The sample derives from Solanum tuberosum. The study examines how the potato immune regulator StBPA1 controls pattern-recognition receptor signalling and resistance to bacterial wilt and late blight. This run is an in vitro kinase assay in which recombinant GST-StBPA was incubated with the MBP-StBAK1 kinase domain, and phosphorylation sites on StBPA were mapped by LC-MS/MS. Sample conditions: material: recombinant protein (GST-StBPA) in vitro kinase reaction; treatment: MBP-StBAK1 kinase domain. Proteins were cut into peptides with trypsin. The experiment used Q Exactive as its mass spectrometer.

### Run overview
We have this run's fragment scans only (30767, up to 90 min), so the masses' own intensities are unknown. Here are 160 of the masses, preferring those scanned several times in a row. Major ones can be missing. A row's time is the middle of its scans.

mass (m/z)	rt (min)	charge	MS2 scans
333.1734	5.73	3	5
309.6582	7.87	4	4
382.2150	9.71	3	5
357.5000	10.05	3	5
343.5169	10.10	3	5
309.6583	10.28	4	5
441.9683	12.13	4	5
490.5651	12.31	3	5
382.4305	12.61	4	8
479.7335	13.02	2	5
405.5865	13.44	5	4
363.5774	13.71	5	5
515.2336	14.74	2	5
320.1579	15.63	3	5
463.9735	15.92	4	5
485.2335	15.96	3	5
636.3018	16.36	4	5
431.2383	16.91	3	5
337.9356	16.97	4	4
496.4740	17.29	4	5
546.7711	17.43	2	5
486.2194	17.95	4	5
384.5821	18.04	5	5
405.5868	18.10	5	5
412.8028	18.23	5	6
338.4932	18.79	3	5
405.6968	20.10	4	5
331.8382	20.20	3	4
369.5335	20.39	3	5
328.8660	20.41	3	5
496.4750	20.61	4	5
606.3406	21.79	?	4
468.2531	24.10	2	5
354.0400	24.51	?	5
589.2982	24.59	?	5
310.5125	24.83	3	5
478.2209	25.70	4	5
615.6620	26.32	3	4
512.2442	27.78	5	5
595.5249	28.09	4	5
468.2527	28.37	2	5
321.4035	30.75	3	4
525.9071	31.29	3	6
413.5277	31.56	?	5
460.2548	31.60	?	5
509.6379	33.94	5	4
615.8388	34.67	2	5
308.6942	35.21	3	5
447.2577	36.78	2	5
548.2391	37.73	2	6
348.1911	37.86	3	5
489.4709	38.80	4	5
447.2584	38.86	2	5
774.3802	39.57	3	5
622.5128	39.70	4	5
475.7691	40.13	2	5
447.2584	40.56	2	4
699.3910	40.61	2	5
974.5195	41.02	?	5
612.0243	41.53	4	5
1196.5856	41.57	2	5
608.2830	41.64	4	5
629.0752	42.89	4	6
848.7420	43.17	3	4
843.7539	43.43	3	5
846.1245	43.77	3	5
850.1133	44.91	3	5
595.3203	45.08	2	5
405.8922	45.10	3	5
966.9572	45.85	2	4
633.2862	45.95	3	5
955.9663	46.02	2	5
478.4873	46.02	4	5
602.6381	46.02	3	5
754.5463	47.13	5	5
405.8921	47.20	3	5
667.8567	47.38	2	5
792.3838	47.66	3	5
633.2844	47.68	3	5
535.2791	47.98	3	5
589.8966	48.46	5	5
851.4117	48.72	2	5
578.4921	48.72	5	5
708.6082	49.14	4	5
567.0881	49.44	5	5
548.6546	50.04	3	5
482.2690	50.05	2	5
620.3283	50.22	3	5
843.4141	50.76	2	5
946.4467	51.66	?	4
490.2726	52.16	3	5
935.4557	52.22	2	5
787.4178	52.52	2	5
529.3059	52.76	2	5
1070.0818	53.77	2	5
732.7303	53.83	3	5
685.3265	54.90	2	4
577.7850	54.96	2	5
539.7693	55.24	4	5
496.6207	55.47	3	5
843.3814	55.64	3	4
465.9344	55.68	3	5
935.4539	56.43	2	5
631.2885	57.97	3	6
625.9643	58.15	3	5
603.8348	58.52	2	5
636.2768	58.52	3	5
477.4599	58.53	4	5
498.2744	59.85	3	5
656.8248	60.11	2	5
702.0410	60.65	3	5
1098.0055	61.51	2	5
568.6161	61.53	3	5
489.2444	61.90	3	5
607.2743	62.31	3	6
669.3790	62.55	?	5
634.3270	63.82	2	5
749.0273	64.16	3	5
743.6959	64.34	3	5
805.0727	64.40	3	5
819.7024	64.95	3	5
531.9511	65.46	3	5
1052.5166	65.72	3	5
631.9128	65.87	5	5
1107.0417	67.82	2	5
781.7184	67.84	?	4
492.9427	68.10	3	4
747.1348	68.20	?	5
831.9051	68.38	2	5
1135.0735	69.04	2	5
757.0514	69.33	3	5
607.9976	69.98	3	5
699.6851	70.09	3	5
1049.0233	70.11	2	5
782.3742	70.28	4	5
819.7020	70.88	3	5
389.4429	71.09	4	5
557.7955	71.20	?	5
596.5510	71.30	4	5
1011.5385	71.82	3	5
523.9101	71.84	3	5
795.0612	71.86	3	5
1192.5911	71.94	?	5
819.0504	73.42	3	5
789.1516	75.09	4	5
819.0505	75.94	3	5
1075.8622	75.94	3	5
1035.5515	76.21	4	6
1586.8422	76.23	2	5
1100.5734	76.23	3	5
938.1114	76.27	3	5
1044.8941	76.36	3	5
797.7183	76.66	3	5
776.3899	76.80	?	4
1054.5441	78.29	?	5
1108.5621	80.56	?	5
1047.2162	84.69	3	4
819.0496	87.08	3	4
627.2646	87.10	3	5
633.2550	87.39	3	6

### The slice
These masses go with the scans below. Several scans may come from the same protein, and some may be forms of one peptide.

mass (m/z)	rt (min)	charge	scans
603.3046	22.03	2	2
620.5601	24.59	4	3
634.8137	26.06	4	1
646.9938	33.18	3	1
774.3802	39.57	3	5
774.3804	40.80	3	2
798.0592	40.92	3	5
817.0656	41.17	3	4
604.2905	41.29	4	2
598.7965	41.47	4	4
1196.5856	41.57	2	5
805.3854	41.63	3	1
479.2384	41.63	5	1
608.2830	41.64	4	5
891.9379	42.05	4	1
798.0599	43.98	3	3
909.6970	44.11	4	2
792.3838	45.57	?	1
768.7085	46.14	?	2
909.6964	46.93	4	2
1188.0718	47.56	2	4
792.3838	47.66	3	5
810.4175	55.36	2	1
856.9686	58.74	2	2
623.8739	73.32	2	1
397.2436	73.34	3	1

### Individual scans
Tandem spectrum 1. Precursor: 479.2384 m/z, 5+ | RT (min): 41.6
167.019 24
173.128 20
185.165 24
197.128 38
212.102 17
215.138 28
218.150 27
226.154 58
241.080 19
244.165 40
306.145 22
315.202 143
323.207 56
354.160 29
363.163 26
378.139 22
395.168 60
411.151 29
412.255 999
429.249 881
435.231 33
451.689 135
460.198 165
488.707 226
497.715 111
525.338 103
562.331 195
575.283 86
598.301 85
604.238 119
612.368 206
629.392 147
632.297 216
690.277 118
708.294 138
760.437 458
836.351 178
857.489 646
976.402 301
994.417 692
First choice: QEHPESQTGIEESTNLSLPPKA, probability 0.90
Protein: Nucleic acid binding protein (LOC102601596, M1CKN2)
Explained peaks:
167.019 24 ?
173.128 20 ?
185.165 24 ?
197.128 38 ?
212.102 17 ?
215.138 28 ?
218.150 27 y2
226.154 58 int PK
241.080 19 b2-NH3
244.165 40 ?
306.145 22 ?
315.202 143 y3
323.207 56 int PPK
354.160 29 ?
363.163 26 ?
378.139 22 b3-NH3
395.168 60 b3
411.151 29 ?
412.255 999 y4
429.249 881 ?
435.231 33 ?
451.689 135 ?
460.198 165 b8-H2O(2+)
488.707 226 b9-H2O(2+)
497.715 111 b9(2+)
525.338 103 y5
562.331 195 ?
575.283 86 ?
598.301 85 ?
604.238 119 b5-NH3
612.368 206 y6
629.392 147 ?
632.297 216 ?
690.277 118 b6-H2O
708.294 138 b6
760.437 458 ?
836.351 178 b7
857.489 646 ?
976.402 301 b9-H2O
994.417 692 b9

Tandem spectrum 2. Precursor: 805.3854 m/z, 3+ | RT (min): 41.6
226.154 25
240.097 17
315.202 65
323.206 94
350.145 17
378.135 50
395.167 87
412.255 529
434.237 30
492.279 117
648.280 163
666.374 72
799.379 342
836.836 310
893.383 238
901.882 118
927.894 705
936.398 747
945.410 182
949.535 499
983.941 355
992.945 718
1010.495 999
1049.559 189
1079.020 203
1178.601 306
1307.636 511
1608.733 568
First choice: QEHPESQTGIEESTNLSLPPKA plus a sodium ion in place of a proton (+21.982 Da), site not determined, probability 0.40
Protein: Nucleic acid binding protein (LOC102601596, M1CKN2), if the peptide is right
Explained peaks:
226.154 25 int PK
240.097 17 b2-H2O
315.202 65 y3
323.206 94 int PPK
350.145 17 ?
378.135 50 b3-NH3
395.167 87 b3
412.255 529 y4
434.237 30 ?
492.279 117 ?
648.280 163 ?
666.374 72 ?
799.379 342 p-H2O(3+)
836.836 310 b15-NH3(2+)
893.383 238 b16-NH3(2+)
901.882 118 b16(2+)
927.894 705 ?
936.398 747 b17-H2O(2+)
945.410 182 b17(2+)
949.535 499 ?
983.941 355 ?
992.945 718 b18-H2O(2+)
1010.495 999 y19(2+)
1049.559 189 ?
1079.020 203 y20(2+)
1178.601 306 y11
1307.636 511 y12
1608.733 568 ?

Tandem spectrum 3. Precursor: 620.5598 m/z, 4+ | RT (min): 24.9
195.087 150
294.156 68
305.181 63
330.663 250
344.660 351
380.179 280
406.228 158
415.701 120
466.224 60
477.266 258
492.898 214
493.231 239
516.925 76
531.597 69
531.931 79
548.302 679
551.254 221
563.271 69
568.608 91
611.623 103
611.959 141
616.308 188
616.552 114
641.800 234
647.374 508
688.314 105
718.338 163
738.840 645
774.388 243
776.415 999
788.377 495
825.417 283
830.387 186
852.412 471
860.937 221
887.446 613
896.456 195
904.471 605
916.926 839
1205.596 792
First choice: GHVQEHAATSAK[Carbamidomethyl]SDVQEVAATSAK, probability 0.70
Protein: Nucleic acid binding protein (LOC102601596, M1CKN2), if the peptide is right
Explained peaks:
195.087 150 b2
294.156 68 b3
305.181 63 y3
330.663 250 ?
344.660 351 b6(2+)
380.179 280 b7(2+)
406.228 158 y4
415.701 120 b8(2+)
466.224 60 b9(2+)
477.266 258 y5
492.898 214 b14(3+)
493.231 239 b14(3+) M+1
516.925 76 ?
531.597 69 ?
531.931 79 ?
548.302 679 y6
551.254 221 b5
563.271 69 ?
568.608 91 b16(3+)
611.623 103 b17(3+)
611.959 141 b17(3+) M+1
616.308 188 ?
616.552 114 ?
641.800 234 ?
647.374 508 y7
688.314 105 b6
718.338 163 ?
738.840 645 b14(2+)
774.388 243 ?
776.415 999 y8
788.377 495 b15(2+)
825.417 283 y16(2+)
830.387 186 b8
852.412 471 b16(2+)
860.937 221 y17(2+)
887.446 613 y9-NH3
896.456 195 y18(2+)
904.471 605 y9
916.926 839 b17(2+)
1205.596 792 y12

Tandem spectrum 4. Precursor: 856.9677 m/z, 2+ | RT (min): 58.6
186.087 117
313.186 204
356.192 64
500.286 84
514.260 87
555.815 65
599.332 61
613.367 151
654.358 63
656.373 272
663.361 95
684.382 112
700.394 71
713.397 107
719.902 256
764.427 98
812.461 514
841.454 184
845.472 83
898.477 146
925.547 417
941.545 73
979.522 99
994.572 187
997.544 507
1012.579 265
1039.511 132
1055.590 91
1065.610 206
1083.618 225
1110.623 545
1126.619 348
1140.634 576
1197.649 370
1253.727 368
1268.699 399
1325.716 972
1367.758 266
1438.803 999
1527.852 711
First choice: GQPSKPFVGVLSAGINAA, probability 0.99
Explained peaks:
186.087 117 b2
313.186 204 int PSK
356.192 64 int AGIN
500.286 84 int PFVGV
514.260 87 ?
555.815 65 b11(2+)
599.332 61 b12(2+)
613.367 151 int PFVGVL
654.358 63 b14-H2O(2+)
656.373 272 int PSKPFV
663.361 95 b14(2+)
684.382 112 ?
700.394 71 ?
713.397 107 ?
719.902 256 b15(2+)
764.427 98 y16(2+)
812.461 514 ?
841.454 184 b8
845.472 83 ?
898.477 146 b9
925.547 417 ?
941.545 73 ?
979.522 99 b10-H2O
994.572 187 ?
997.544 507 b10
1012.579 265 ?
1039.511 132 ?
1055.590 91 ?
1065.610 206 ?
1083.618 225 ?
1110.623 545 b11
1126.619 348 ?
1140.634 576 ?
1197.649 370 b12
1253.727 368 ?
1268.699 399 b13
1325.716 972 b14
1367.758 266 ?
1438.803 999 b15
1527.852 711 y16

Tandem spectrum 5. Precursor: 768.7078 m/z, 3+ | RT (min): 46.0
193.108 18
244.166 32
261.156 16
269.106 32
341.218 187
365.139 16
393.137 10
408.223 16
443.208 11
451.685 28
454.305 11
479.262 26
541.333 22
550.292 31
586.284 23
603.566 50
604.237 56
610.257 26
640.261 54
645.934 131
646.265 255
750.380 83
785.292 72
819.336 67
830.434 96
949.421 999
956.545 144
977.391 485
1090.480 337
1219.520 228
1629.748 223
First choice: [Gln->pyro-Glu]-QEHPESQTGIEESTNLSLPPK, probability 0.99
Protein: Nucleic acid binding protein (LOC102601596, M1CKN2)
Explained peaks:
193.108 18 ?
244.166 32 y2
261.156 16 ?
269.106 32 ?
341.218 187 y3
365.139 16 ?
393.137 10 ?
408.223 16 ?
443.208 11 ?
451.685 28 b8-H2O(2+)
454.305 11 y4
479.262 26 ?
541.333 22 y5
550.292 31 ?
586.284 23 ?
603.566 50 ?
604.237 56 b5
610.257 26 b11(2+)
640.261 54 ?
645.934 131 ?
646.265 255 ?
750.380 83 ?
785.292 72 ?
819.336 67 b7
830.434 96 ?
949.421 999 ?
956.545 144 y9
977.391 485 b9
1090.480 337 b10
1219.520 228 b11
1629.748 223 ?

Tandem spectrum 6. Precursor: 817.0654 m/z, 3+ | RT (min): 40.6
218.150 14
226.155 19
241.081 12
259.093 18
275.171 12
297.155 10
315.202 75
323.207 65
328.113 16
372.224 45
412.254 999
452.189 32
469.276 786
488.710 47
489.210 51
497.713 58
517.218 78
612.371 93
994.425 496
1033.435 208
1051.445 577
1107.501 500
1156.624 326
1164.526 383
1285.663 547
First choice: [Carbamidomethyl]-QEHPESQTGIEESTNLSLPPKA, probability 0.25 or QEH[Carbamidomethyl]PESQTGIEESTNLSLPPKA, probability 0.10
Protein: Nucleic acid binding protein (LOC102601596, M1CKN2), if the peptide is right
Explained peaks under the best match:
218.150 14 y2
226.155 19 int PK
241.081 12 int EE-H2O
259.093 18 int EE
275.171 12 ?
297.155 10 ?
315.202 75 y3
323.207 65 int PPK
328.113 16 ?
372.224 45 ?
412.254 999 y4
452.189 32 b3
469.276 786 ?
488.710 47 b8-H2O(2+)
489.210 51 b8-H2O(2+) M+1
497.713 58 b8(2+)
517.218 78 b9-H2O(2+)
612.371 93 y6
994.425 496 b8
1033.435 208 b9-H2O
1051.445 577 b9
1107.501 500 ?
1156.624 326 y11
1164.526 383 b10
1285.663 547 y12

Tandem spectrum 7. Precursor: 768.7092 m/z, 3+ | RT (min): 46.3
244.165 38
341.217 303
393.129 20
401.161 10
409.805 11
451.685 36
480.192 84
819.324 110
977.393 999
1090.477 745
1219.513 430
Same precursor as scan 5 and at about the same time. Recurring here: that scan's b7, b9, b10, b11, y2 and y3.
First choice: [Gln->pyro-Glu]-QEHPESQTGIEESTNLSLPPK, probability 0.90
Protein: Nucleic acid binding protein (LOC102601596, M1CKN2)
Explained peaks:
244.165 38 y2
341.217 303 y3
393.129 20 ?
401.161 10 b7-H2O(2+)
409.805 11 ?
451.685 36 b8-H2O(2+)
480.192 84 b9-H2O(2+)
819.324 110 b7
977.393 999 b9
1090.477 745 b10
1219.513 430 b11

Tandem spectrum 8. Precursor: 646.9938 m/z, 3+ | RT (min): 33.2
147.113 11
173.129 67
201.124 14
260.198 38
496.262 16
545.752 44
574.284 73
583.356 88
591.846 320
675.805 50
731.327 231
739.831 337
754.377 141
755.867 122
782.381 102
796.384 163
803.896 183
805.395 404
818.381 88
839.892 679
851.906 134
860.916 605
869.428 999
First choice: unidentified

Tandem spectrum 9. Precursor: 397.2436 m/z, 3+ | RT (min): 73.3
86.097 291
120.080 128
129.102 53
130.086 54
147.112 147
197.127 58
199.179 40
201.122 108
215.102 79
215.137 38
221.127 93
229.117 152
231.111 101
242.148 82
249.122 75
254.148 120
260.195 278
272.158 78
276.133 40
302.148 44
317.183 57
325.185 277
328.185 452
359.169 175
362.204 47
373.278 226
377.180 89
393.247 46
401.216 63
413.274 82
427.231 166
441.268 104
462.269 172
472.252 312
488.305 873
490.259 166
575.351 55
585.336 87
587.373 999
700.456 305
First choice: AGLTFLVDLIK, probability 0.99
Explained peaks:
86.097 291 Imm-L/I
120.080 128 Imm-F
129.102 53 y1-H2O
130.086 54 y1-NH3
147.112 147 y1
197.127 58 int LT-H2O
199.179 40 ?
201.122 108 int DL-CO
215.102 79 int VD
215.137 38 int LT
221.127 93 int TF-CO
229.117 152 int DL
231.111 101 int TF-H2O
242.148 82 b3
249.122 75 int TF
254.148 120 int GLT-H2O
260.195 278 y2
272.158 78 int GLT
276.133 40 ?
302.148 44 ?
317.183 57 ?
325.185 277 b4-H2O
328.185 452 int LVD
359.169 175 ?
362.204 47 int LTF
373.278 226 y3
377.180 89 ?
393.247 46 ?
401.216 63 ?
413.274 82 ?
427.231 166 ?
441.268 104 int LVDL
462.269 172 a5
472.252 312 b5-H2O
488.305 873 y4
490.259 166 b5
575.351 55 ?
585.336 87 b6-H2O
587.373 999 y5
700.456 305 y6

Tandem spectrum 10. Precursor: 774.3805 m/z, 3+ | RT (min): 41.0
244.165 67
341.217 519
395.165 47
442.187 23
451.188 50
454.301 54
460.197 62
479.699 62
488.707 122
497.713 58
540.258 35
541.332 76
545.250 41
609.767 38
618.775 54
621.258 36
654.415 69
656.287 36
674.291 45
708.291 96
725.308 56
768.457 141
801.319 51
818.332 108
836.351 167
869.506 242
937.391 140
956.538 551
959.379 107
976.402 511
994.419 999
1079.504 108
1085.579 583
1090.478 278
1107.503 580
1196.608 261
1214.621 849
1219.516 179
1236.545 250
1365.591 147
Relative to scan 7, this peptide measures about 17.01 Da heavier. The peaks in common include scan 7's y2 and y3. Shifted by that mass: scan 7's b7 to 836.351, b9 to 994.419, b10 to 1107.503, b11 to 1236.545.
First choice: QEHPESQTGIEESTNLSLPPK, probability 0.99
Protein: Nucleic acid binding protein (LOC102601596, M1CKN2)
Explained peaks:
244.165 67 y2
341.217 519 y3
395.165 47 b3
442.187 23 ?
451.188 50 ?
454.301 54 y4
460.197 62 b8-H2O(2+)
479.699 62 ?
488.707 122 b9-H2O(2+)
497.713 58 b9(2+)
540.258 35 ?
541.332 76 y5
545.250 41 b10-H2O(2+)
609.767 38 b11-H2O(2+)
618.775 54 b11(2+)
621.258 36 b5
654.415 69 y6
656.287 36 ?
674.291 45 b12-H2O(2+)
708.291 96 b6
725.308 56 ?
768.457 141 y7
801.319 51 ?
818.332 108 b7-H2O
836.351 167 b7
869.506 242 y8
937.391 140 b8
956.538 551 y9
959.379 107 ?
976.402 511 b9-H2O
994.419 999 b9
1079.504 108 b20-NH3(2+)
1085.579 583 y10
1090.478 278 b10-NH3
1107.503 580 b10
1196.608 261 y11-H2O
1214.621 849 y11
1219.516 179 b11-NH3
1236.545 250 b11
1365.591 147 b12

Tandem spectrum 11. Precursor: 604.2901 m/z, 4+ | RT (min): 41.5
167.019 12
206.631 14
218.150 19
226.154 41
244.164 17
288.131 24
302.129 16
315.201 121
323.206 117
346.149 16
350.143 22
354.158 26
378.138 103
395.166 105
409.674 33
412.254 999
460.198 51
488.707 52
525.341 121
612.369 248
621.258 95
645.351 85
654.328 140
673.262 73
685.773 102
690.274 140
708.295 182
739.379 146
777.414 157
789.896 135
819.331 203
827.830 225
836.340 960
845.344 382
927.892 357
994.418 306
Against scan 1, the neutral mass is about 21.98 Da heavier. Shared peaks include scan 1's b6, b7, b9, y2, y3, y4, y5 and y6.
First choice: QEHPESQTGIEESTNLSLPPKA with a sodium ion in place of a proton (+21.982 Da) (unlocalised), probability 0.90
Protein: Nucleic acid binding protein (LOC102601596, M1CKN2)
Explained peaks:
167.019 12 ?
206.631 14 y4(2+)
218.150 19 y2
226.154 41 int PK
244.164 17 ?
288.131 24 ?
302.129 16 b5-H2O(2+)
315.201 121 y3
323.206 117 int PPK
346.149 16 ?
350.143 22 ?
354.158 26 ?
378.138 103 b3-NH3
395.166 105 b3
409.674 33 b7-H2O(2+)
412.254 999 y4
460.198 51 b8-H2O(2+)
488.707 52 b9-H2O(2+)
525.341 121 y5
612.369 248 y6
621.258 95 b5
645.351 85 ?
654.328 140 y12(2+)
673.262 73 ?
685.773 102 b12-NH3(2+)
690.274 140 b6-H2O
708.295 182 b6
739.379 146 y14(2+)
777.414 157 ?
789.896 135 y15(2+)
819.331 203 b7-NH3
827.830 225 ?
836.340 960 b7
845.344 382 b15(2+)
927.892 357 ?
994.418 306 b9

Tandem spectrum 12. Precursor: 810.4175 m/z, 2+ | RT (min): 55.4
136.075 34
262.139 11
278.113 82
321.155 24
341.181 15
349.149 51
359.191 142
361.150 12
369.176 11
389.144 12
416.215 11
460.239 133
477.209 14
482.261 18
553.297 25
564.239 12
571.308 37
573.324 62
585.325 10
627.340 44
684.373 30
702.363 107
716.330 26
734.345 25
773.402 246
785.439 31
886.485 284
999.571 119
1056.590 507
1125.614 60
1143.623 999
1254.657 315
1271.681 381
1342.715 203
First choice: GGYAQSGLLAEITPDK, probability 0.99
Explained peaks:
136.075 34 Imm-Y
262.139 11 y2
278.113 82 b3
321.155 24 a4
341.181 15 y3-H2O
349.149 51 b4
359.191 142 y3
361.150 12 ?
369.176 11 ?
389.144 12 ?
416.215 11 ?
460.239 133 y4
477.209 14 b5
482.261 18 ?
553.297 25 ?
564.239 12 b6
571.308 37 ?
573.324 62 y5
585.325 10 ?
627.340 44 y12-H2O(2+)
684.373 30 ?
702.363 107 y6
716.330 26 b8-H2O
734.345 25 b8
773.402 246 y7
785.439 31 ?
886.485 284 y8
999.571 119 y9
1056.590 507 y10
1125.614 60 y11-H2O
1143.623 999 y11
1254.657 315 y12-NH3
1271.681 381 y12
1342.715 203 y13

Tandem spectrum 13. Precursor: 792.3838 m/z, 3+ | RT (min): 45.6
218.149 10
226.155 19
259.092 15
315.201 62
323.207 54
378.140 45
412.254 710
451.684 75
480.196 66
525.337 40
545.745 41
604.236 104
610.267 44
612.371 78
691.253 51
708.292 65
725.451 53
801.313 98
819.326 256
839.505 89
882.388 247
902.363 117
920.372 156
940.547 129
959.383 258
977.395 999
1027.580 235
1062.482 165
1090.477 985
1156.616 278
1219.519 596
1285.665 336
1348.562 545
Compared with scan 1, the neutral mass is about 17.03 Da lighter. Recurring here: that scan's y2, y3, y4, y5 and y6. Shifted by that mass: that scan's b3 to 378.140, b7 to 819.326, b9 to 977.395.
First choice: [Gln->pyro-Glu]-QEHPESQTGIEESTNLSLPPKA, probability 0.99
Protein: Nucleic acid binding protein (LOC102601596, M1CKN2)
Explained peaks:
218.149 10 y2
226.155 19 int PK
259.092 15 int EE
315.201 62 y3
323.207 54 int PPK
378.140 45 b3
412.254 710 y4
451.684 75 b8-H2O(2+)
480.196 66 b9-H2O(2+)
525.337 40 y5
545.745 41 b10(2+)
604.236 104 b5
610.267 44 b11(2+)
612.371 78 y6
691.253 51 ?
708.292 65 ?
725.451 53 y7
801.313 98 b7-H2O
819.326 256 b7
839.505 89 y8
882.388 247 b16(2+)
902.363 117 b8-H2O
920.372 156 b8
940.547 129 y9
959.383 258 b9-H2O
977.395 999 b9
1027.580 235 y10
1062.482 165 a10
1090.477 985 b10
1156.616 278 y11
1219.519 596 b11
1285.665 336 y12
1348.562 545 b12

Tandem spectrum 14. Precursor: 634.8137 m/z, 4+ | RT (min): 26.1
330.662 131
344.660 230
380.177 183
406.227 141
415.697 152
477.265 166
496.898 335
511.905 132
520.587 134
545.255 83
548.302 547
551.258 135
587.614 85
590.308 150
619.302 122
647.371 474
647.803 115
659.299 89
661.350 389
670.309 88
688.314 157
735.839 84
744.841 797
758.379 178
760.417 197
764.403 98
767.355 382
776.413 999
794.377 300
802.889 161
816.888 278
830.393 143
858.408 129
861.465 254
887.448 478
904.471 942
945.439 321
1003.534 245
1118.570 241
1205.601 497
First choice: GHVQEHAATSAK[Glutaryl]SDVQEVAATSAK, probability 0.90
Protein: Nucleic acid binding protein (LOC102601596, M1CKN2)
Explained peaks:
330.662 131 ?
344.660 230 b6(2+)
380.177 183 b7(2+)
406.227 141 y4
415.697 152 b8(2+)
477.265 166 y5
496.898 335 ?
511.905 132 b14(3+)
520.587 134 ?
545.255 83 b11(2+)
548.302 547 y6
551.258 135 b5
587.614 85 b16(3+)
590.308 150 ?
619.302 122 ?
647.371 474 y7
647.803 115 ?
659.299 89 ?
661.350 389 ?
670.309 88 b6-H2O
688.314 157 b6
735.839 84 ?
744.841 797 ?
758.379 178 ?
760.417 197 ?
764.403 98 ?
767.355 382 b14(2+)
776.413 999 y8
794.377 300 ?
802.889 161 ?
816.888 278 b15(2+)
830.393 143 b8
858.408 129 ?
861.465 254 ?
887.448 478 y9-NH3
904.471 942 y9
945.439 321 b17(2+)
1003.534 245 y10
1118.570 241 y11
1205.601 497 y12

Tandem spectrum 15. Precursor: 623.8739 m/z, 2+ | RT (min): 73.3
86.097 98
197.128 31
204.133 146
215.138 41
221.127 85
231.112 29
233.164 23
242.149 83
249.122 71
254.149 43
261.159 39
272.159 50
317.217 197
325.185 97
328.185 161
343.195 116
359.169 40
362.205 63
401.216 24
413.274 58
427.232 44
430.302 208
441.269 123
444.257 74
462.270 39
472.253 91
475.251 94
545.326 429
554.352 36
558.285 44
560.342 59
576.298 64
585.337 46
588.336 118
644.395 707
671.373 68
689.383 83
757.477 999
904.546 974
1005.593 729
First choice: unknown

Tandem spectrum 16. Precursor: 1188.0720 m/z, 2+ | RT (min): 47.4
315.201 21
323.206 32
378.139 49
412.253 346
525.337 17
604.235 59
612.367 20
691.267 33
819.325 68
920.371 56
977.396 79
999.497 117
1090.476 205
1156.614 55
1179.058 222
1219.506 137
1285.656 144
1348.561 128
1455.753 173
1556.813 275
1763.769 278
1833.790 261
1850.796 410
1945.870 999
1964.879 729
The same neutral mass as scan 13, at another charge, but 2 min later. Shared peaks include scan 13's b11, b12, y3, y4, y5, y6, y11 and y12.
First choice: [Gln->pyro-Glu]-QEHPESQTGIEESTNLSLPPKA, probability 0.99
Protein: Nucleic acid binding protein (LOC102601596, M1CKN2)
Explained peaks:
315.201 21 y3
323.206 32 int PPK
378.139 49 b3
412.253 346 y4
525.337 17 y5
604.235 59 b5
612.367 20 y6
691.267 33 b6
819.325 68 b7
920.371 56 b8
977.396 79 b9
999.497 117 y19(2+)
1090.476 205 b10
1156.614 55 y11
1179.058 222 p-H2O(2+)
1219.506 137 b11
1285.656 144 y12
1348.561 128 b12
1455.753 173 y14
1556.813 275 y15
1763.769 278 b16
1833.790 261 b17-NH3
1850.796 410 b17
1945.870 999 b18-H2O
1964.879 729 ?

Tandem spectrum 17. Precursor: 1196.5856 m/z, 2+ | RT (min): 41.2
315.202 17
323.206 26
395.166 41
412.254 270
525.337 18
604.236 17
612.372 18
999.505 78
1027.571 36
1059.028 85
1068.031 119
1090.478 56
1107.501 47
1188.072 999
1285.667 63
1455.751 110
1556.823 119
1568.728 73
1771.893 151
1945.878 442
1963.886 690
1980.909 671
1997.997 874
Same neutral mass as scan 1, at another charge and at about the same time. Shared peaks include scan 1's b3, y3, y4, y5 and y6.
First choice: QEHPESQTGIEESTNLSLPPKA, probability 0.99
Protein: Nucleic acid binding protein (LOC102601596, M1CKN2)
Explained peaks:
315.202 17 y3
323.206 26 int PPK
395.166 41 b3
412.254 270 y4
525.337 18 y5
604.236 17 b5-NH3
612.372 18 y6
999.505 78 y19(2+)
1027.571 36 y10
1059.028 85 y20-H2O(2+)
1068.031 119 y20(2+)
1090.478 56 b10-NH3
1107.501 47 b10
1188.072 999 p-NH3(2+)
1285.667 63 y12
1455.751 110 y14
1556.823 119 y15
1568.728 73 ?
1771.893 151 y17
1945.878 442 ?
1963.886 690 b18-NH3
1980.909 671 b18
1997.997 874 y19

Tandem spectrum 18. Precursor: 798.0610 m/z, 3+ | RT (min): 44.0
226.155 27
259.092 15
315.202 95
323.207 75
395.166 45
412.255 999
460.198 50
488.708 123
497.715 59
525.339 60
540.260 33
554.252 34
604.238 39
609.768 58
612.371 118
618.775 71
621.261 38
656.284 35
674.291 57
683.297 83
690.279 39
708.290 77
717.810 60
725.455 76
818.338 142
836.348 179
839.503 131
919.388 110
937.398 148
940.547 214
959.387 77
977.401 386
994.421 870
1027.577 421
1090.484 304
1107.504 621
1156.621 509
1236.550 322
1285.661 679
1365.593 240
The same neutral mass as scan 17, at another charge, but 3 min later. The peaks in common include scan 17's b3, b10, y3, y4, y5, y6, y10 and y12.
First choice: QEHPESQTGIEESTNLSLPPKA, probability 0.98
Protein: Nucleic acid binding protein (LOC102601596, M1CKN2)
Explained peaks:
226.155 27 int PK
259.092 15 int EE
315.202 95 y3
323.207 75 int PPK
395.166 45 b3
412.255 999 y4
460.198 50 b8-H2O(2+)
488.708 123 b9-H2O(2+)
497.715 59 b9(2+)
525.339 60 y5
540.260 33 ?
554.252 34 b10(2+)
604.238 39 b5-NH3
609.768 58 b11-H2O(2+)
612.371 118 y6
618.775 71 b11(2+)
621.261 38 b5
656.284 35 ?
674.291 57 b12-H2O(2+)
683.297 83 b12(2+)
690.279 39 b6-H2O
708.290 77 b6
717.810 60 b13-H2O(2+)
725.455 76 y7
818.338 142 b7-H2O
836.348 179 b7
839.503 131 y8
919.388 110 b8-H2O
937.398 148 b8
940.547 214 y9
959.387 77 ?
977.401 386 b9-NH3
994.421 870 b9
1027.577 421 y10
1090.484 304 b10-NH3
1107.504 621 b10
1156.621 509 y11
1236.550 322 b11
1285.661 679 y12
1365.593 240 b12

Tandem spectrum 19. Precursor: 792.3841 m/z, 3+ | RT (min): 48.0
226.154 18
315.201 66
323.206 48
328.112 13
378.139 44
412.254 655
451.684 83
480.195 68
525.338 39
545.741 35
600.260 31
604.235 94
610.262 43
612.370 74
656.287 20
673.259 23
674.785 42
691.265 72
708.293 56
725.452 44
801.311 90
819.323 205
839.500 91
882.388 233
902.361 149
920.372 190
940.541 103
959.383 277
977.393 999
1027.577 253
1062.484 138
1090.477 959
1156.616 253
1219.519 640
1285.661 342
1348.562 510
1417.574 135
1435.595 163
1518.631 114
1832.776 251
The same precursor as scan 13, but 2 min later. The peaks in common include scan 13's y5, y6, y7, y8, y9, y10, y11 and y12.
First choice: [Gln->pyro-Glu]-QEHPESQTGIEESTNLSLPPKA, probability 0.99
Protein: Nucleic acid binding protein (LOC102601596, M1CKN2)
Explained peaks:
226.154 18 int PK
315.201 66 y3
323.206 48 int PPK
328.112 13 ?
378.139 44 b3
412.254 655 y4
451.684 83 b8-H2O(2+)
480.195 68 b9-H2O(2+)
525.338 39 y5
545.741 35 b10(2+)
600.260 31 int PESQTG
604.235 94 b5
610.262 43 b11(2+)
612.370 74 y6
656.287 20 ?
673.259 23 b6-H2O
674.785 42 b12(2+)
691.265 72 b6
708.293 56 ?
725.452 44 y7
801.311 90 b7-H2O
819.323 205 b7
839.500 91 y8
882.388 233 b16(2+)
902.361 149 b8-H2O
920.372 190 b8
940.541 103 y9
959.383 277 b9-H2O
977.393 999 b9
1027.577 253 y10
1062.484 138 a10
1090.477 959 b10
1156.616 253 y11
1219.519 640 b11
1285.661 342 y12
1348.562 510 b12
1417.574 135 b13-H2O
1435.595 163 b13
1518.631 114 b14-H2O
1832.776 251 b17-H2O

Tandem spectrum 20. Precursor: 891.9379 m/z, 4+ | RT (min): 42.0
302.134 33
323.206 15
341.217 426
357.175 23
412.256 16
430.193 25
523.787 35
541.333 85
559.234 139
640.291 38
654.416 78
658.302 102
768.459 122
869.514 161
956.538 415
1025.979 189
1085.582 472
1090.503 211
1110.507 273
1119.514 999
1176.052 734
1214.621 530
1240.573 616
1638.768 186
First choice: SDVQEVAATSAK[Carbamidomethyl]QEHPESQTGIEESTNLSLPPK, probability 0.20 or SDVQEVAATSAKQEH[Carbamidomethyl]PESQTGIEESTNLSLPPK, probability 0.10
Protein: Nucleic acid binding protein (LOC102601596, M1CKN2), if the peptide is right
Explained peaks under the best match:
302.134 33 b3
323.206 15 y3-H2O
341.217 426 y3
357.175 23 int VQE
412.256 16 ?
430.193 25 b4
523.787 35 ?
541.333 85 y5
559.234 139 b5
640.291 38 b6-H2O
654.416 78 y6
658.302 102 b6
768.459 122 y7
869.514 161 y8
956.538 415 y9
1025.979 189 ?
1085.582 472 y10
1090.503 211 ?
1110.507 273 b21-H2O(2+)
1119.514 999 b21(2+)
1176.052 734 b22(2+)
1214.621 530 y11
1240.573 616 b23(2+)
1638.768 186 b15

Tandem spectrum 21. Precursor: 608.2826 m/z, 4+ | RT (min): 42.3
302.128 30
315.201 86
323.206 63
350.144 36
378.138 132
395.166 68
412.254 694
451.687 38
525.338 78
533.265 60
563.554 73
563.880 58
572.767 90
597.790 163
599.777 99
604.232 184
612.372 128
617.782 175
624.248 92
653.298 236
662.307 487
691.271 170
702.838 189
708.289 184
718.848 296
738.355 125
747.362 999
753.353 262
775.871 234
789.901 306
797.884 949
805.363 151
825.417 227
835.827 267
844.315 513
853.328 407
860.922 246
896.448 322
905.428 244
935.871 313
Against scan 18, this peptide measures about 37.94 Da heavier. Shared peaks include that scan's b3, b6, y3, y4, y5 and y6.
First choice: QEHPESQTGIEESTNLSLPPKA + a calcium ion in place of two protons (+37.947 Da) (site open), probability 0.90
Protein: Nucleic acid binding protein (LOC102601596, M1CKN2)
Explained peaks:
302.128 30 b5-H2O(2+)
315.201 86 y3
323.206 63 int PPK
350.144 36 ?
378.138 132 b3-NH3
395.166 68 b3
412.254 694 y4
451.687 38 ?
525.338 78 y5
533.265 60 ?
563.554 73 ?
563.880 58 ?
572.767 90 ?
597.790 163 y11(2+)
599.777 99 ?
604.232 184 b5-NH3
612.372 128 y6
617.782 175 ?
624.248 92 ?
653.298 236 y12-H2O(2+)
662.307 487 y12(2+)
691.271 170 b6-NH3
702.838 189 ?
708.289 184 b6
718.848 296 y13(2+)
738.355 125 y14-H2O(2+)
747.362 999 y14(2+)
753.353 262 ?
775.871 234 ?
789.901 306 ?
797.884 949 y15(2+)
805.363 151 ?
825.417 227 ?
835.827 267 ?
844.315 513 ?
853.328 407 b15(2+)
860.922 246 ?
896.448 322 ?
905.428 244 y17(2+)
935.871 313 ?

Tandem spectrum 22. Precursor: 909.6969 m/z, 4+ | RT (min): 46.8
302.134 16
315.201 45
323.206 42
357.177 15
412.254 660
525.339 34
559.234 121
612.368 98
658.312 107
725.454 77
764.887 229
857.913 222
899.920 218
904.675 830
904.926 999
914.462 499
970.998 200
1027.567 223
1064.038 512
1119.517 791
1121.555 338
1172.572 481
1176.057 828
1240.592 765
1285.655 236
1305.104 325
First choice: SDVQEVAATSAK[Carbamidomethyl]QEHPESQTGIEESTNLSLPPKA, probability 0.20 or SDVQEVAATSAKQEH[Carbamidomethyl]PESQTGIEESTNLSLPPKA, probability 0.10
Protein: Nucleic acid binding protein (LOC102601596, M1CKN2), if the peptide is right
Explained peaks under the best match:
302.134 16 b3
315.201 45 y3
323.206 42 int PPK
357.177 15 int VQE
412.254 660 y4
525.339 34 y5
559.234 121 b5
612.368 98 y6
658.312 107 b6
725.454 77 y7
764.887 229 ?
857.913 222 ?
899.920 218 ?
904.675 830 ?
904.926 999 ?
914.462 499 ?
970.998 200 ?
1027.567 223 y10
1064.038 512 ?
1119.517 791 b21(2+)
1121.555 338 ?
1172.572 481 ?
1176.057 828 b22(2+)
1240.592 765 b23(2+)
1285.655 236 y12
1305.104 325 b24(2+)

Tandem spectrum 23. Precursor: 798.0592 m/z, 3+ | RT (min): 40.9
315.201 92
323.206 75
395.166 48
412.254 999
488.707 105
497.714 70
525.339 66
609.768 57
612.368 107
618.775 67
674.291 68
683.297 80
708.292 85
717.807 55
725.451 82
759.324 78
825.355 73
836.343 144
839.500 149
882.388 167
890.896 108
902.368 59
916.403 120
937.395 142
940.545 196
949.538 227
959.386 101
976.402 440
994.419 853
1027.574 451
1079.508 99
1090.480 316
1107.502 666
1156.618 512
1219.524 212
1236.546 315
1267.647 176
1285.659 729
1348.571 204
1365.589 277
The same neutral mass as scan 1, in a different charge state. Shared peaks include scan 1's b6, b7, b9, b9(2+), y3, y4, y5 and y6.
First choice: QEHPESQTGIEESTNLSLPPKA, probability 0.99
Protein: Nucleic acid binding protein (LOC102601596, M1CKN2)
Explained peaks:
315.201 92 y3
323.206 75 int PPK
395.166 48 b3
412.254 999 y4
488.707 105 b9-H2O(2+)
497.714 70 b9(2+)
525.339 66 y5
609.768 57 b11-H2O(2+)
612.368 107 y6
618.775 67 b11(2+)
674.291 68 b12-H2O(2+)
683.297 80 b12(2+)
708.292 85 b6
717.807 55 b13-H2O(2+)
725.451 82 y7
759.324 78 ?
825.355 73 b15-H2O(2+)
836.343 144 b7
839.500 149 y8
882.388 167 b16-NH3(2+)
890.896 108 b16(2+)
902.368 59 ?
916.403 120 ?
937.395 142 b8
940.545 196 y9
949.538 227 ?
959.386 101 ?
976.402 440 b9-H2O
994.419 853 b9
1027.574 451 y10
1079.508 99 a10
1090.480 316 b10-NH3
1107.502 666 b10
1156.618 512 y11
1219.524 212 b11-NH3
1236.546 315 b11
1267.647 176 y12-H2O
1285.659 729 y12
1348.571 204 b12-NH3
1365.589 277 b12

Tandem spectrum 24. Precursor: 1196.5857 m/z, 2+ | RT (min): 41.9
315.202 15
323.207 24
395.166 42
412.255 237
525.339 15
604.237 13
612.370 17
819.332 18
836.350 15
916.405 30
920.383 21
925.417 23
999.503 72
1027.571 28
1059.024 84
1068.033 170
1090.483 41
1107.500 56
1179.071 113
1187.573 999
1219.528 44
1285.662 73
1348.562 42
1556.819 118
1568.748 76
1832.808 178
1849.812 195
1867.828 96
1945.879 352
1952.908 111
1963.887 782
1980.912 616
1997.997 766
Same precursor as scan 17. The peaks in common include scan 17's y5, y6, y10, y12, y15, y19, y19(2+) and y20(2+).
First choice: QEHPESQTGIEESTNLSLPPKA, probability 0.90
Protein: Nucleic acid binding protein (LOC102601596, M1CKN2)
Explained peaks:
315.202 15 y3
323.207 24 int PPK
395.166 42 b3
412.255 237 y4
525.339 15 y5
604.237 13 b5-NH3
612.370 17 y6
819.332 18 b7-NH3
836.350 15 b7
916.405 30 ?
920.383 21 ?
925.417 23 b17-H2O(2+)
999.503 72 y19(2+)
1027.571 28 y10
1059.024 84 y20-H2O(2+)
1068.033 170 y20(2+)
1090.483 41 b10-NH3
1107.500 56 b10
1179.071 113 ?
1187.573 999 p-H2O(2+)
1219.528 44 b11-NH3
1285.662 73 y12
1348.562 42 b12-NH3
1556.819 118 y15
1568.748 76 ?
1832.808 178 ?
1849.812 195 b17-H2O
1867.828 96 b17
1945.879 352 ?
1952.908 111 a18
1963.887 782 b18-NH3
1980.912 616 b18
1997.997 766 y19

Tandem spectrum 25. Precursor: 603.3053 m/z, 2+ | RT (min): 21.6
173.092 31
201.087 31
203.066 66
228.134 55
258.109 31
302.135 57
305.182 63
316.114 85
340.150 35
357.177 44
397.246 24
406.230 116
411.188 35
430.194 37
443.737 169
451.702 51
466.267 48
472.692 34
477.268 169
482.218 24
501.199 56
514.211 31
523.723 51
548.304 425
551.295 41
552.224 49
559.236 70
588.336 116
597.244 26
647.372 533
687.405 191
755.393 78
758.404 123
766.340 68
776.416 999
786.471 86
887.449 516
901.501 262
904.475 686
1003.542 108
Relative to scan 14, the neutral mass is about 1330.63 Da lighter. The peaks in common include that scan's y4, y5, y6, y7, y8, y9 and y10.
First choice: SDVQEVAATSAK, probability 0.99
Protein: Nucleic acid binding protein (LOC102601596, M1CKN2)
Explained peaks:
173.092 31 int AT
201.087 31 ?
203.066 66 b2
228.134 55 int VQ
258.109 31 int QE
302.135 57 b3
305.182 63 y3
316.114 85 ?
340.150 35 ?
357.177 44 int VQE
397.246 24 ?
406.230 116 y4
411.188 35 ?
430.194 37 b4
443.737 169 y9-H2O(2+)
451.702 51 ?
466.267 48 ?
472.692 34 ?
477.268 169 y5
482.218 24 ?
501.199 56 ?
514.211 31 ?
523.723 51 ?
548.304 425 y6
551.295 41 ?
552.224 49 ?
559.236 70 b5
588.336 116 ?
597.244 26 ?
647.372 533 y7
687.405 191 ?
755.393 78 ?
758.404 123 y8-H2O
766.340 68 ?
776.416 999 y8
786.471 86 ?
887.449 516 y9-NH3
901.501 262 ?
904.475 686 y9
1003.542 108 y10

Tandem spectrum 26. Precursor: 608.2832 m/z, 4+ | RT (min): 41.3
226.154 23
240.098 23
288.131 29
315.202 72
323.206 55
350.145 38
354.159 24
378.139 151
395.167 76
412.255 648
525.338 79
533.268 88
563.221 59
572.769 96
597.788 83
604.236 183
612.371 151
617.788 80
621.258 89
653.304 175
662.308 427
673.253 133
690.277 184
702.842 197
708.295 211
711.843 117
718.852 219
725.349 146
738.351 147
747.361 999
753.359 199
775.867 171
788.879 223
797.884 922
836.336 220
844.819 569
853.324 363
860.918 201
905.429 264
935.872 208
Same precursor as scan 21. Recurring here: scan 21's y5, y6, y11(2+), y12(2+), y13(2+), y14(2+), y15(2+) and y17(2+).
First choice: QEHPESQTGIEESTNLSLPPKA and a calcium ion in place of two protons (+37.947 Da), position not fixed by the fragments, probability 0.90
Protein: Nucleic acid binding protein (LOC102601596, M1CKN2)
Explained peaks:
226.154 23 int PK
240.098 23 b2-H2O
288.131 29 ?
315.202 72 y3
323.206 55 int PPK
350.145 38 ?
354.159 24 ?
378.139 151 b3-NH3
395.167 76 b3
412.255 648 y4
525.338 79 y5
533.268 88 ?
563.221 59 ?
572.769 96 ?
597.788 83 y11(2+)
604.236 183 b5-NH3
612.371 151 y6
617.788 80 ?
621.258 89 b5
653.304 175 y12-H2O(2+)
662.308 427 y12(2+)
673.253 133 ?
690.277 184 b6-H2O
702.842 197 ?
708.295 211 b6
711.843 117 ?
718.852 219 y13(2+)
725.349 146 ?
738.351 147 y14-H2O(2+)
747.361 999 y14(2+)
753.359 199 ?
775.867 171 ?
788.879 223 y15-H2O(2+)
797.884 922 y15(2+)
836.336 220 ?
844.819 569 b15-NH3(2+)
853.324 363 ?
860.918 201 ?
905.429 264 y17(2+)
935.872 208 ?

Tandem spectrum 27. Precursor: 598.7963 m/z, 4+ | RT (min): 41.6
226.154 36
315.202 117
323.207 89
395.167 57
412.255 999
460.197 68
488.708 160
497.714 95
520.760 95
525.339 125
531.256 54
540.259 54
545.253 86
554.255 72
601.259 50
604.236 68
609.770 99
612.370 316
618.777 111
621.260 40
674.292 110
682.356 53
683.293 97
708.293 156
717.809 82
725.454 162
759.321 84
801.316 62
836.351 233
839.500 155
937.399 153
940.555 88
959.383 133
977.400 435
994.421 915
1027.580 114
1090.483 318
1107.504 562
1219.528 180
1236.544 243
Same neutral mass as scan 23, at another charge. Recurring here: that scan's b12(2+), y3, y4, y5, y6, y7, y8 and y10.
First choice: QEHPESQTGIEESTNLSLPPKA, probability 0.99
Protein: Nucleic acid binding protein (LOC102601596, M1CKN2)
Explained peaks:
226.154 36 int PK
315.202 117 y3
323.207 89 int PPK
395.167 57 b3
412.255 999 y4
460.197 68 b8-H2O(2+)
488.708 160 b9-H2O(2+)
497.714 95 b9(2+)
520.760 95 ?
525.339 125 y5
531.256 54 ?
540.259 54 ?
545.253 86 b10-H2O(2+)
554.255 72 b10(2+)
601.259 50 ?
604.236 68 b5-NH3
609.770 99 b11-H2O(2+)
612.370 316 y6
618.777 111 b11(2+)
621.260 40 b5
674.292 110 b12-H2O(2+)
682.356 53 ?
683.293 97 b12(2+)
708.293 156 b6
717.809 82 b13-H2O(2+)
725.454 162 y7
759.321 84 ?
801.316 62 ?
836.351 233 b7
839.500 155 y8
937.399 153 b8
940.555 88 ?
959.383 133 ?
977.400 435 b9-NH3
994.421 915 b9
1027.580 114 y10
1090.483 318 b10-NH3
1107.504 562 b10
1219.528 180 b11-NH3
1236.544 243 b11

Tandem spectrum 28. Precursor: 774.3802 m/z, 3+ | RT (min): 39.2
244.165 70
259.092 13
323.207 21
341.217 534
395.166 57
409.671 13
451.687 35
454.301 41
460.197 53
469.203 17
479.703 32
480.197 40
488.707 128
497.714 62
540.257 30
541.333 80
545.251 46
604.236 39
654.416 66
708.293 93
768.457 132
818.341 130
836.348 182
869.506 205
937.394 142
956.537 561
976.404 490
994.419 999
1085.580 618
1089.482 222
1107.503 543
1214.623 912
The same precursor as scan 10, but 2 min earlier. The peaks in common include that scan's y4, y5, y6, y7, y8, y9, y10 and y11.
First choice: QEHPESQTGIEESTNLSLPPK, probability 0.98
Protein: Nucleic acid binding protein (LOC102601596, M1CKN2)
Explained peaks:
244.165 70 y2
259.092 13 int EE
323.207 21 y3-H2O
341.217 534 y3
395.166 57 b3
409.671 13 b7-H2O(2+)
451.687 35 ?
454.301 41 y4
460.197 53 b8-H2O(2+)
469.203 17 b8(2+)
479.703 32 ?
480.197 40 ?
488.707 128 b9-H2O(2+)
497.714 62 b9(2+)
540.257 30 ?
541.333 80 y5
545.251 46 b10-H2O(2+)
604.236 39 b5-NH3
654.416 66 y6
708.293 93 b6
768.457 132 y7
818.341 130 b7-H2O
836.348 182 b7
869.506 205 y8
937.394 142 b8
956.537 561 y9
976.404 490 b9-H2O
994.419 999 b9
1085.580 618 y10
1089.482 222 b10-H2O
1107.503 543 b10
1214.623 912 y11

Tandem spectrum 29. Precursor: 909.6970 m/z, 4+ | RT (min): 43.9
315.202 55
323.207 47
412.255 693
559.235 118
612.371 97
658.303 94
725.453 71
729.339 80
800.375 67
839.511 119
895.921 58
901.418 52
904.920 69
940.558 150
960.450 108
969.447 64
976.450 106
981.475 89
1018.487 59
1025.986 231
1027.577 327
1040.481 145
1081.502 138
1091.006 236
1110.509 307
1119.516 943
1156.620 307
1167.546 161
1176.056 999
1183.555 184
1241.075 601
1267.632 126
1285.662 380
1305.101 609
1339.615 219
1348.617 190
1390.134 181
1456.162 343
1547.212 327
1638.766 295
First choice: SDVQEVAATSAK[Carbamidomethyl]QEHPESQTGIEESTNLSLPPKA, probability 0.40 or SDVQEVAATSAKQEH[Carbamidomethyl]PESQTGIEESTNLSLPPKA, probability 0.25 or SDVQEVAATSAKQE[Carbamidomethyl]HPESQTGIEESTNLSLPPKA, probability 0.05
Protein: Nucleic acid binding protein (LOC102601596, M1CKN2), if the peptide is right
Explained peaks under the best match:
315.202 55 y3
323.207 47 int PPK
412.255 693 y4
559.235 118 b5
612.371 97 y6
658.303 94 b6
725.453 71 y7
729.339 80 b7
800.375 67 b8
839.511 119 ?
895.921 58 ?
901.418 52 b9
904.920 69 ?
940.558 150 ?
960.450 108 ?
969.447 64 ?
976.450 106 b18(2+)
981.475 89 ?
1018.487 59 ?
1025.986 231 ?
1027.577 327 y10
1040.481 145 b19(2+)
1081.502 138 ?
1091.006 236 b20(2+)
1110.509 307 b21-H2O(2+)
1119.516 943 b21(2+)
1156.620 307 y11
1167.546 161 b22-NH3(2+)
1176.056 999 b22(2+)
1183.555 184 ?
1241.075 601 ?
1267.632 126 ?
1285.662 380 y12
1305.101 609 b24(2+)
1339.615 219 b25-H2O(2+)
1348.617 190 b25(2+)
1390.134 181 b26-H2O(2+)
1456.162 343 b27(2+)
1547.212 327 b29-H2O(2+)
1638.766 295 b15

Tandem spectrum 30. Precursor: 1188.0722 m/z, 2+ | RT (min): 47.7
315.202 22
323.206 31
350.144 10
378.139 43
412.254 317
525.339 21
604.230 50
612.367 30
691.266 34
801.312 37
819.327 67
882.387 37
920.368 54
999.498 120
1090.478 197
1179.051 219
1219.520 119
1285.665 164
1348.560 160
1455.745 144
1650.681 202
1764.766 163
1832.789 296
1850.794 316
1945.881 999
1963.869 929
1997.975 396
Same neutral mass as scan 13, at another charge, but 2 min later. Recurring here: that scan's b11, b12, b16(2+), y3, y4, y5, y6 and y12.
First choice: [Gln->pyro-Glu]-QEHPESQTGIEESTNLSLPPKA, probability 0.99
Protein: Nucleic acid binding protein (LOC102601596, M1CKN2)
Explained peaks:
315.202 22 y3
323.206 31 int PPK
350.144 10 a3
378.139 43 b3
412.254 317 y4
525.339 21 y5
604.230 50 b5
612.367 30 y6
691.266 34 b6
801.312 37 b7-H2O
819.327 67 b7
882.387 37 b16(2+)
920.368 54 b8
999.498 120 y19(2+)
1090.478 197 b10
1179.051 219 p-H2O(2+)
1219.520 119 b11
1285.665 164 y12
1348.560 160 b12
1455.745 144 y14
1650.681 202 b15
1764.766 163 ?
1832.789 296 b17-H2O
1850.794 316 b17
1945.881 999 b18-H2O
1963.869 929 b18
1997.975 396 y19

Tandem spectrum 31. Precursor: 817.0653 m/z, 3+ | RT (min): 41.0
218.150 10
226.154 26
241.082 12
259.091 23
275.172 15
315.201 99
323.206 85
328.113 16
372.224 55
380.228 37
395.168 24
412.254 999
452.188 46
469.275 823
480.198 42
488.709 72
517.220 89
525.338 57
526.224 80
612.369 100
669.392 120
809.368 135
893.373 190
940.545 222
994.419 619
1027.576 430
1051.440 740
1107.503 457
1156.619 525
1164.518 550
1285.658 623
First choice: [Carbamidomethyl]-QEHPESQTGIEESTNLSLPPKA, probability 0.40 or QEH[Carbamidomethyl]PESQTGIEESTNLSLPPKA, probability 0.25
Protein: Nucleic acid binding protein (LOC102601596, M1CKN2), if the peptide is right
Explained peaks under the best match:
218.150 10 y2
226.154 26 int PK
241.082 12 int EE-H2O
259.091 23 int EE
275.172 15 ?
315.201 99 y3
323.206 85 int PPK
328.113 16 ?
372.224 55 ?
380.228 37 ?
395.168 24 ?
412.254 999 y4
452.188 46 b3
469.275 823 ?
480.198 42 ?
488.709 72 b8-H2O(2+)
517.220 89 b9-H2O(2+)
525.338 57 y5
526.224 80 b9(2+)
612.369 100 y6
669.392 120 ?
809.368 135 ?
893.373 190 b7
940.545 222 y9
994.419 619 b8
1027.576 430 y10
1051.440 740 b9
1107.503 457 ?
1156.619 525 y11
1164.518 550 b10
1285.658 623 y12

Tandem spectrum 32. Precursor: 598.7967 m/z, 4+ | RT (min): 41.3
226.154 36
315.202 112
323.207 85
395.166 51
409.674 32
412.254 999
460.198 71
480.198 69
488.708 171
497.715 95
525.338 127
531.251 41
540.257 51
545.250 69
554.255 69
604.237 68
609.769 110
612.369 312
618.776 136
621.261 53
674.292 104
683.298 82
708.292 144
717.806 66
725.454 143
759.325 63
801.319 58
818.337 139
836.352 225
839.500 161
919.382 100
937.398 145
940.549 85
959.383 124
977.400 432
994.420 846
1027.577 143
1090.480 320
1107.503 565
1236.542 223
The same neutral mass as scan 24, in a different charge state. Recurring here: scan 24's b3, b7, b10, y3, y4, y5, y6 and y10.
First choice: QEHPESQTGIEESTNLSLPPKA, probability 0.99
Protein: Nucleic acid binding protein (LOC102601596, M1CKN2)
Explained peaks:
226.154 36 int PK
315.202 112 y3
323.207 85 int PPK
395.166 51 b3
409.674 32 b7-H2O(2+)
412.254 999 y4
460.198 71 b8-H2O(2+)
480.198 69 ?
488.708 171 b9-H2O(2+)
497.715 95 b9(2+)
525.338 127 y5
531.251 41 ?
540.257 51 ?
545.250 69 b10-H2O(2+)
554.255 69 b10(2+)
604.237 68 b5-NH3
609.769 110 b11-H2O(2+)
612.369 312 y6
618.776 136 b11(2+)
621.261 53 b5
674.292 104 b12-H2O(2+)
683.298 82 b12(2+)
708.292 144 b6
717.806 66 b13-H2O(2+)
725.454 143 y7
759.325 63 ?
801.319 58 ?
818.337 139 b7-H2O
836.352 225 b7
839.500 161 y8
919.382 100 b8-H2O
937.398 145 b8
940.549 85 y9
959.383 124 ?
977.400 432 b9-NH3
994.420 846 b9
1027.577 143 y10
1090.480 320 b10-NH3
1107.503 565 b10
1236.542 223 b11

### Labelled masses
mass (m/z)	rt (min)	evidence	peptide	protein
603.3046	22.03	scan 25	SDVQEVAATSAK	Nucleic acid binding protein (M1CKN2)
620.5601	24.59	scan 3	GHVQEHAATSAK[Carbamidomethyl]SDVQEVAATSAK (uncertain)	Nucleic acid binding protein (M1CKN2), if the peptide is right
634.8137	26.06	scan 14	GHVQEHAATSAK[Glutaryl]SDVQEVAATSAK	Nucleic acid binding protein (M1CKN2)
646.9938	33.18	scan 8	not assigned	-
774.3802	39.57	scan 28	QEHPESQTGIEESTNLSLPPK	Nucleic acid binding protein (M1CKN2)
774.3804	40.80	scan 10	QEHPESQTGIEESTNLSLPPK	Nucleic acid binding protein (M1CKN2)
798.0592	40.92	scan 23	QEHPESQTGIEESTNLSLPPKA	Nucleic acid binding protein (M1CKN2)
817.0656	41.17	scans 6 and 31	[Carbamidomethyl]-QEHPESQTGIEESTNLSLPPKA (only a guess)	Nucleic acid binding protein (M1CKN2), if the peptide is right
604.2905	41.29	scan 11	QEHPESQTGIEESTNLSLPPKA with a sodium ion in place of a proton (+21.982 Da); the site is not settled	Nucleic acid binding protein (M1CKN2)
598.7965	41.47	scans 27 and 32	QEHPESQTGIEESTNLSLPPKA	Nucleic acid binding protein (M1CKN2)
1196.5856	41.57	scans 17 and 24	QEHPESQTGIEESTNLSLPPKA	Nucleic acid binding protein (M1CKN2)
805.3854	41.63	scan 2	QEHPESQTGIEESTNLSLPPKA with a sodium ion in place of a proton (+21.982 Da) (unlocalised) (only a guess)	Nucleic acid binding protein (M1CKN2), if the peptide is right
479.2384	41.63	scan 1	QEHPESQTGIEESTNLSLPPKA	Nucleic acid binding protein (M1CKN2)
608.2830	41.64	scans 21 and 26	QEHPESQTGIEESTNLSLPPKA + a calcium ion in place of two protons (+37.947 Da) (site open)	Nucleic acid binding protein (M1CKN2)
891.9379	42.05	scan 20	SDVQEVAATSAK[Carbamidomethyl]QEHPESQTGIEESTNLSLPPK (only a guess)	Nucleic acid binding protein (M1CKN2), if the peptide is right
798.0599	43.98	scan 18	QEHPESQTGIEESTNLSLPPKA	Nucleic acid binding protein (M1CKN2)
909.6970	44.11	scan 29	SDVQEVAATSAK[Carbamidomethyl]QEHPESQTGIEESTNLSLPPKA (only a guess)	Nucleic acid binding protein (M1CKN2), if the peptide is right
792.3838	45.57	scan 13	[Gln->pyro-Glu]-QEHPESQTGIEESTNLSLPPKA	Nucleic acid binding protein (M1CKN2)
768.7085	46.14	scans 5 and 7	[Gln->pyro-Glu]-QEHPESQTGIEESTNLSLPPK	Nucleic acid binding protein (M1CKN2)
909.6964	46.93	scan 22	SDVQEVAATSAK[Carbamidomethyl]QEHPESQTGIEESTNLSLPPKA (only a guess)	Nucleic acid binding protein (M1CKN2), if the peptide is right
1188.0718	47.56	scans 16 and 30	[Gln->pyro-Glu]-QEHPESQTGIEESTNLSLPPKA	Nucleic acid binding protein (M1CKN2)
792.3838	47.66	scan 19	[Gln->pyro-Glu]-QEHPESQTGIEESTNLSLPPKA	Nucleic acid binding protein (M1CKN2)
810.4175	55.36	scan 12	GGYAQSGLLAEITPDK	-
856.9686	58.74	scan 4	GQPSKPFVGVLSAGINAA	-
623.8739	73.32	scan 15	not assigned	-
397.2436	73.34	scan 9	AGLTFLVDLIK	-

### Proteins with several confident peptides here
- Scans 1, 5, 7, 10, 11, 13, 14, 16, 17, 18, 19, 21, 23, 24, 25, 26, 27, 28, 30 and 32: 4 peptides of Nucleic acid binding protein (LOC102601596, M1CKN2). These scans cover residues 295-340 of its 340 residues. Scans 2, 3, 6, 20, 22, 29 and 31 may belong here too.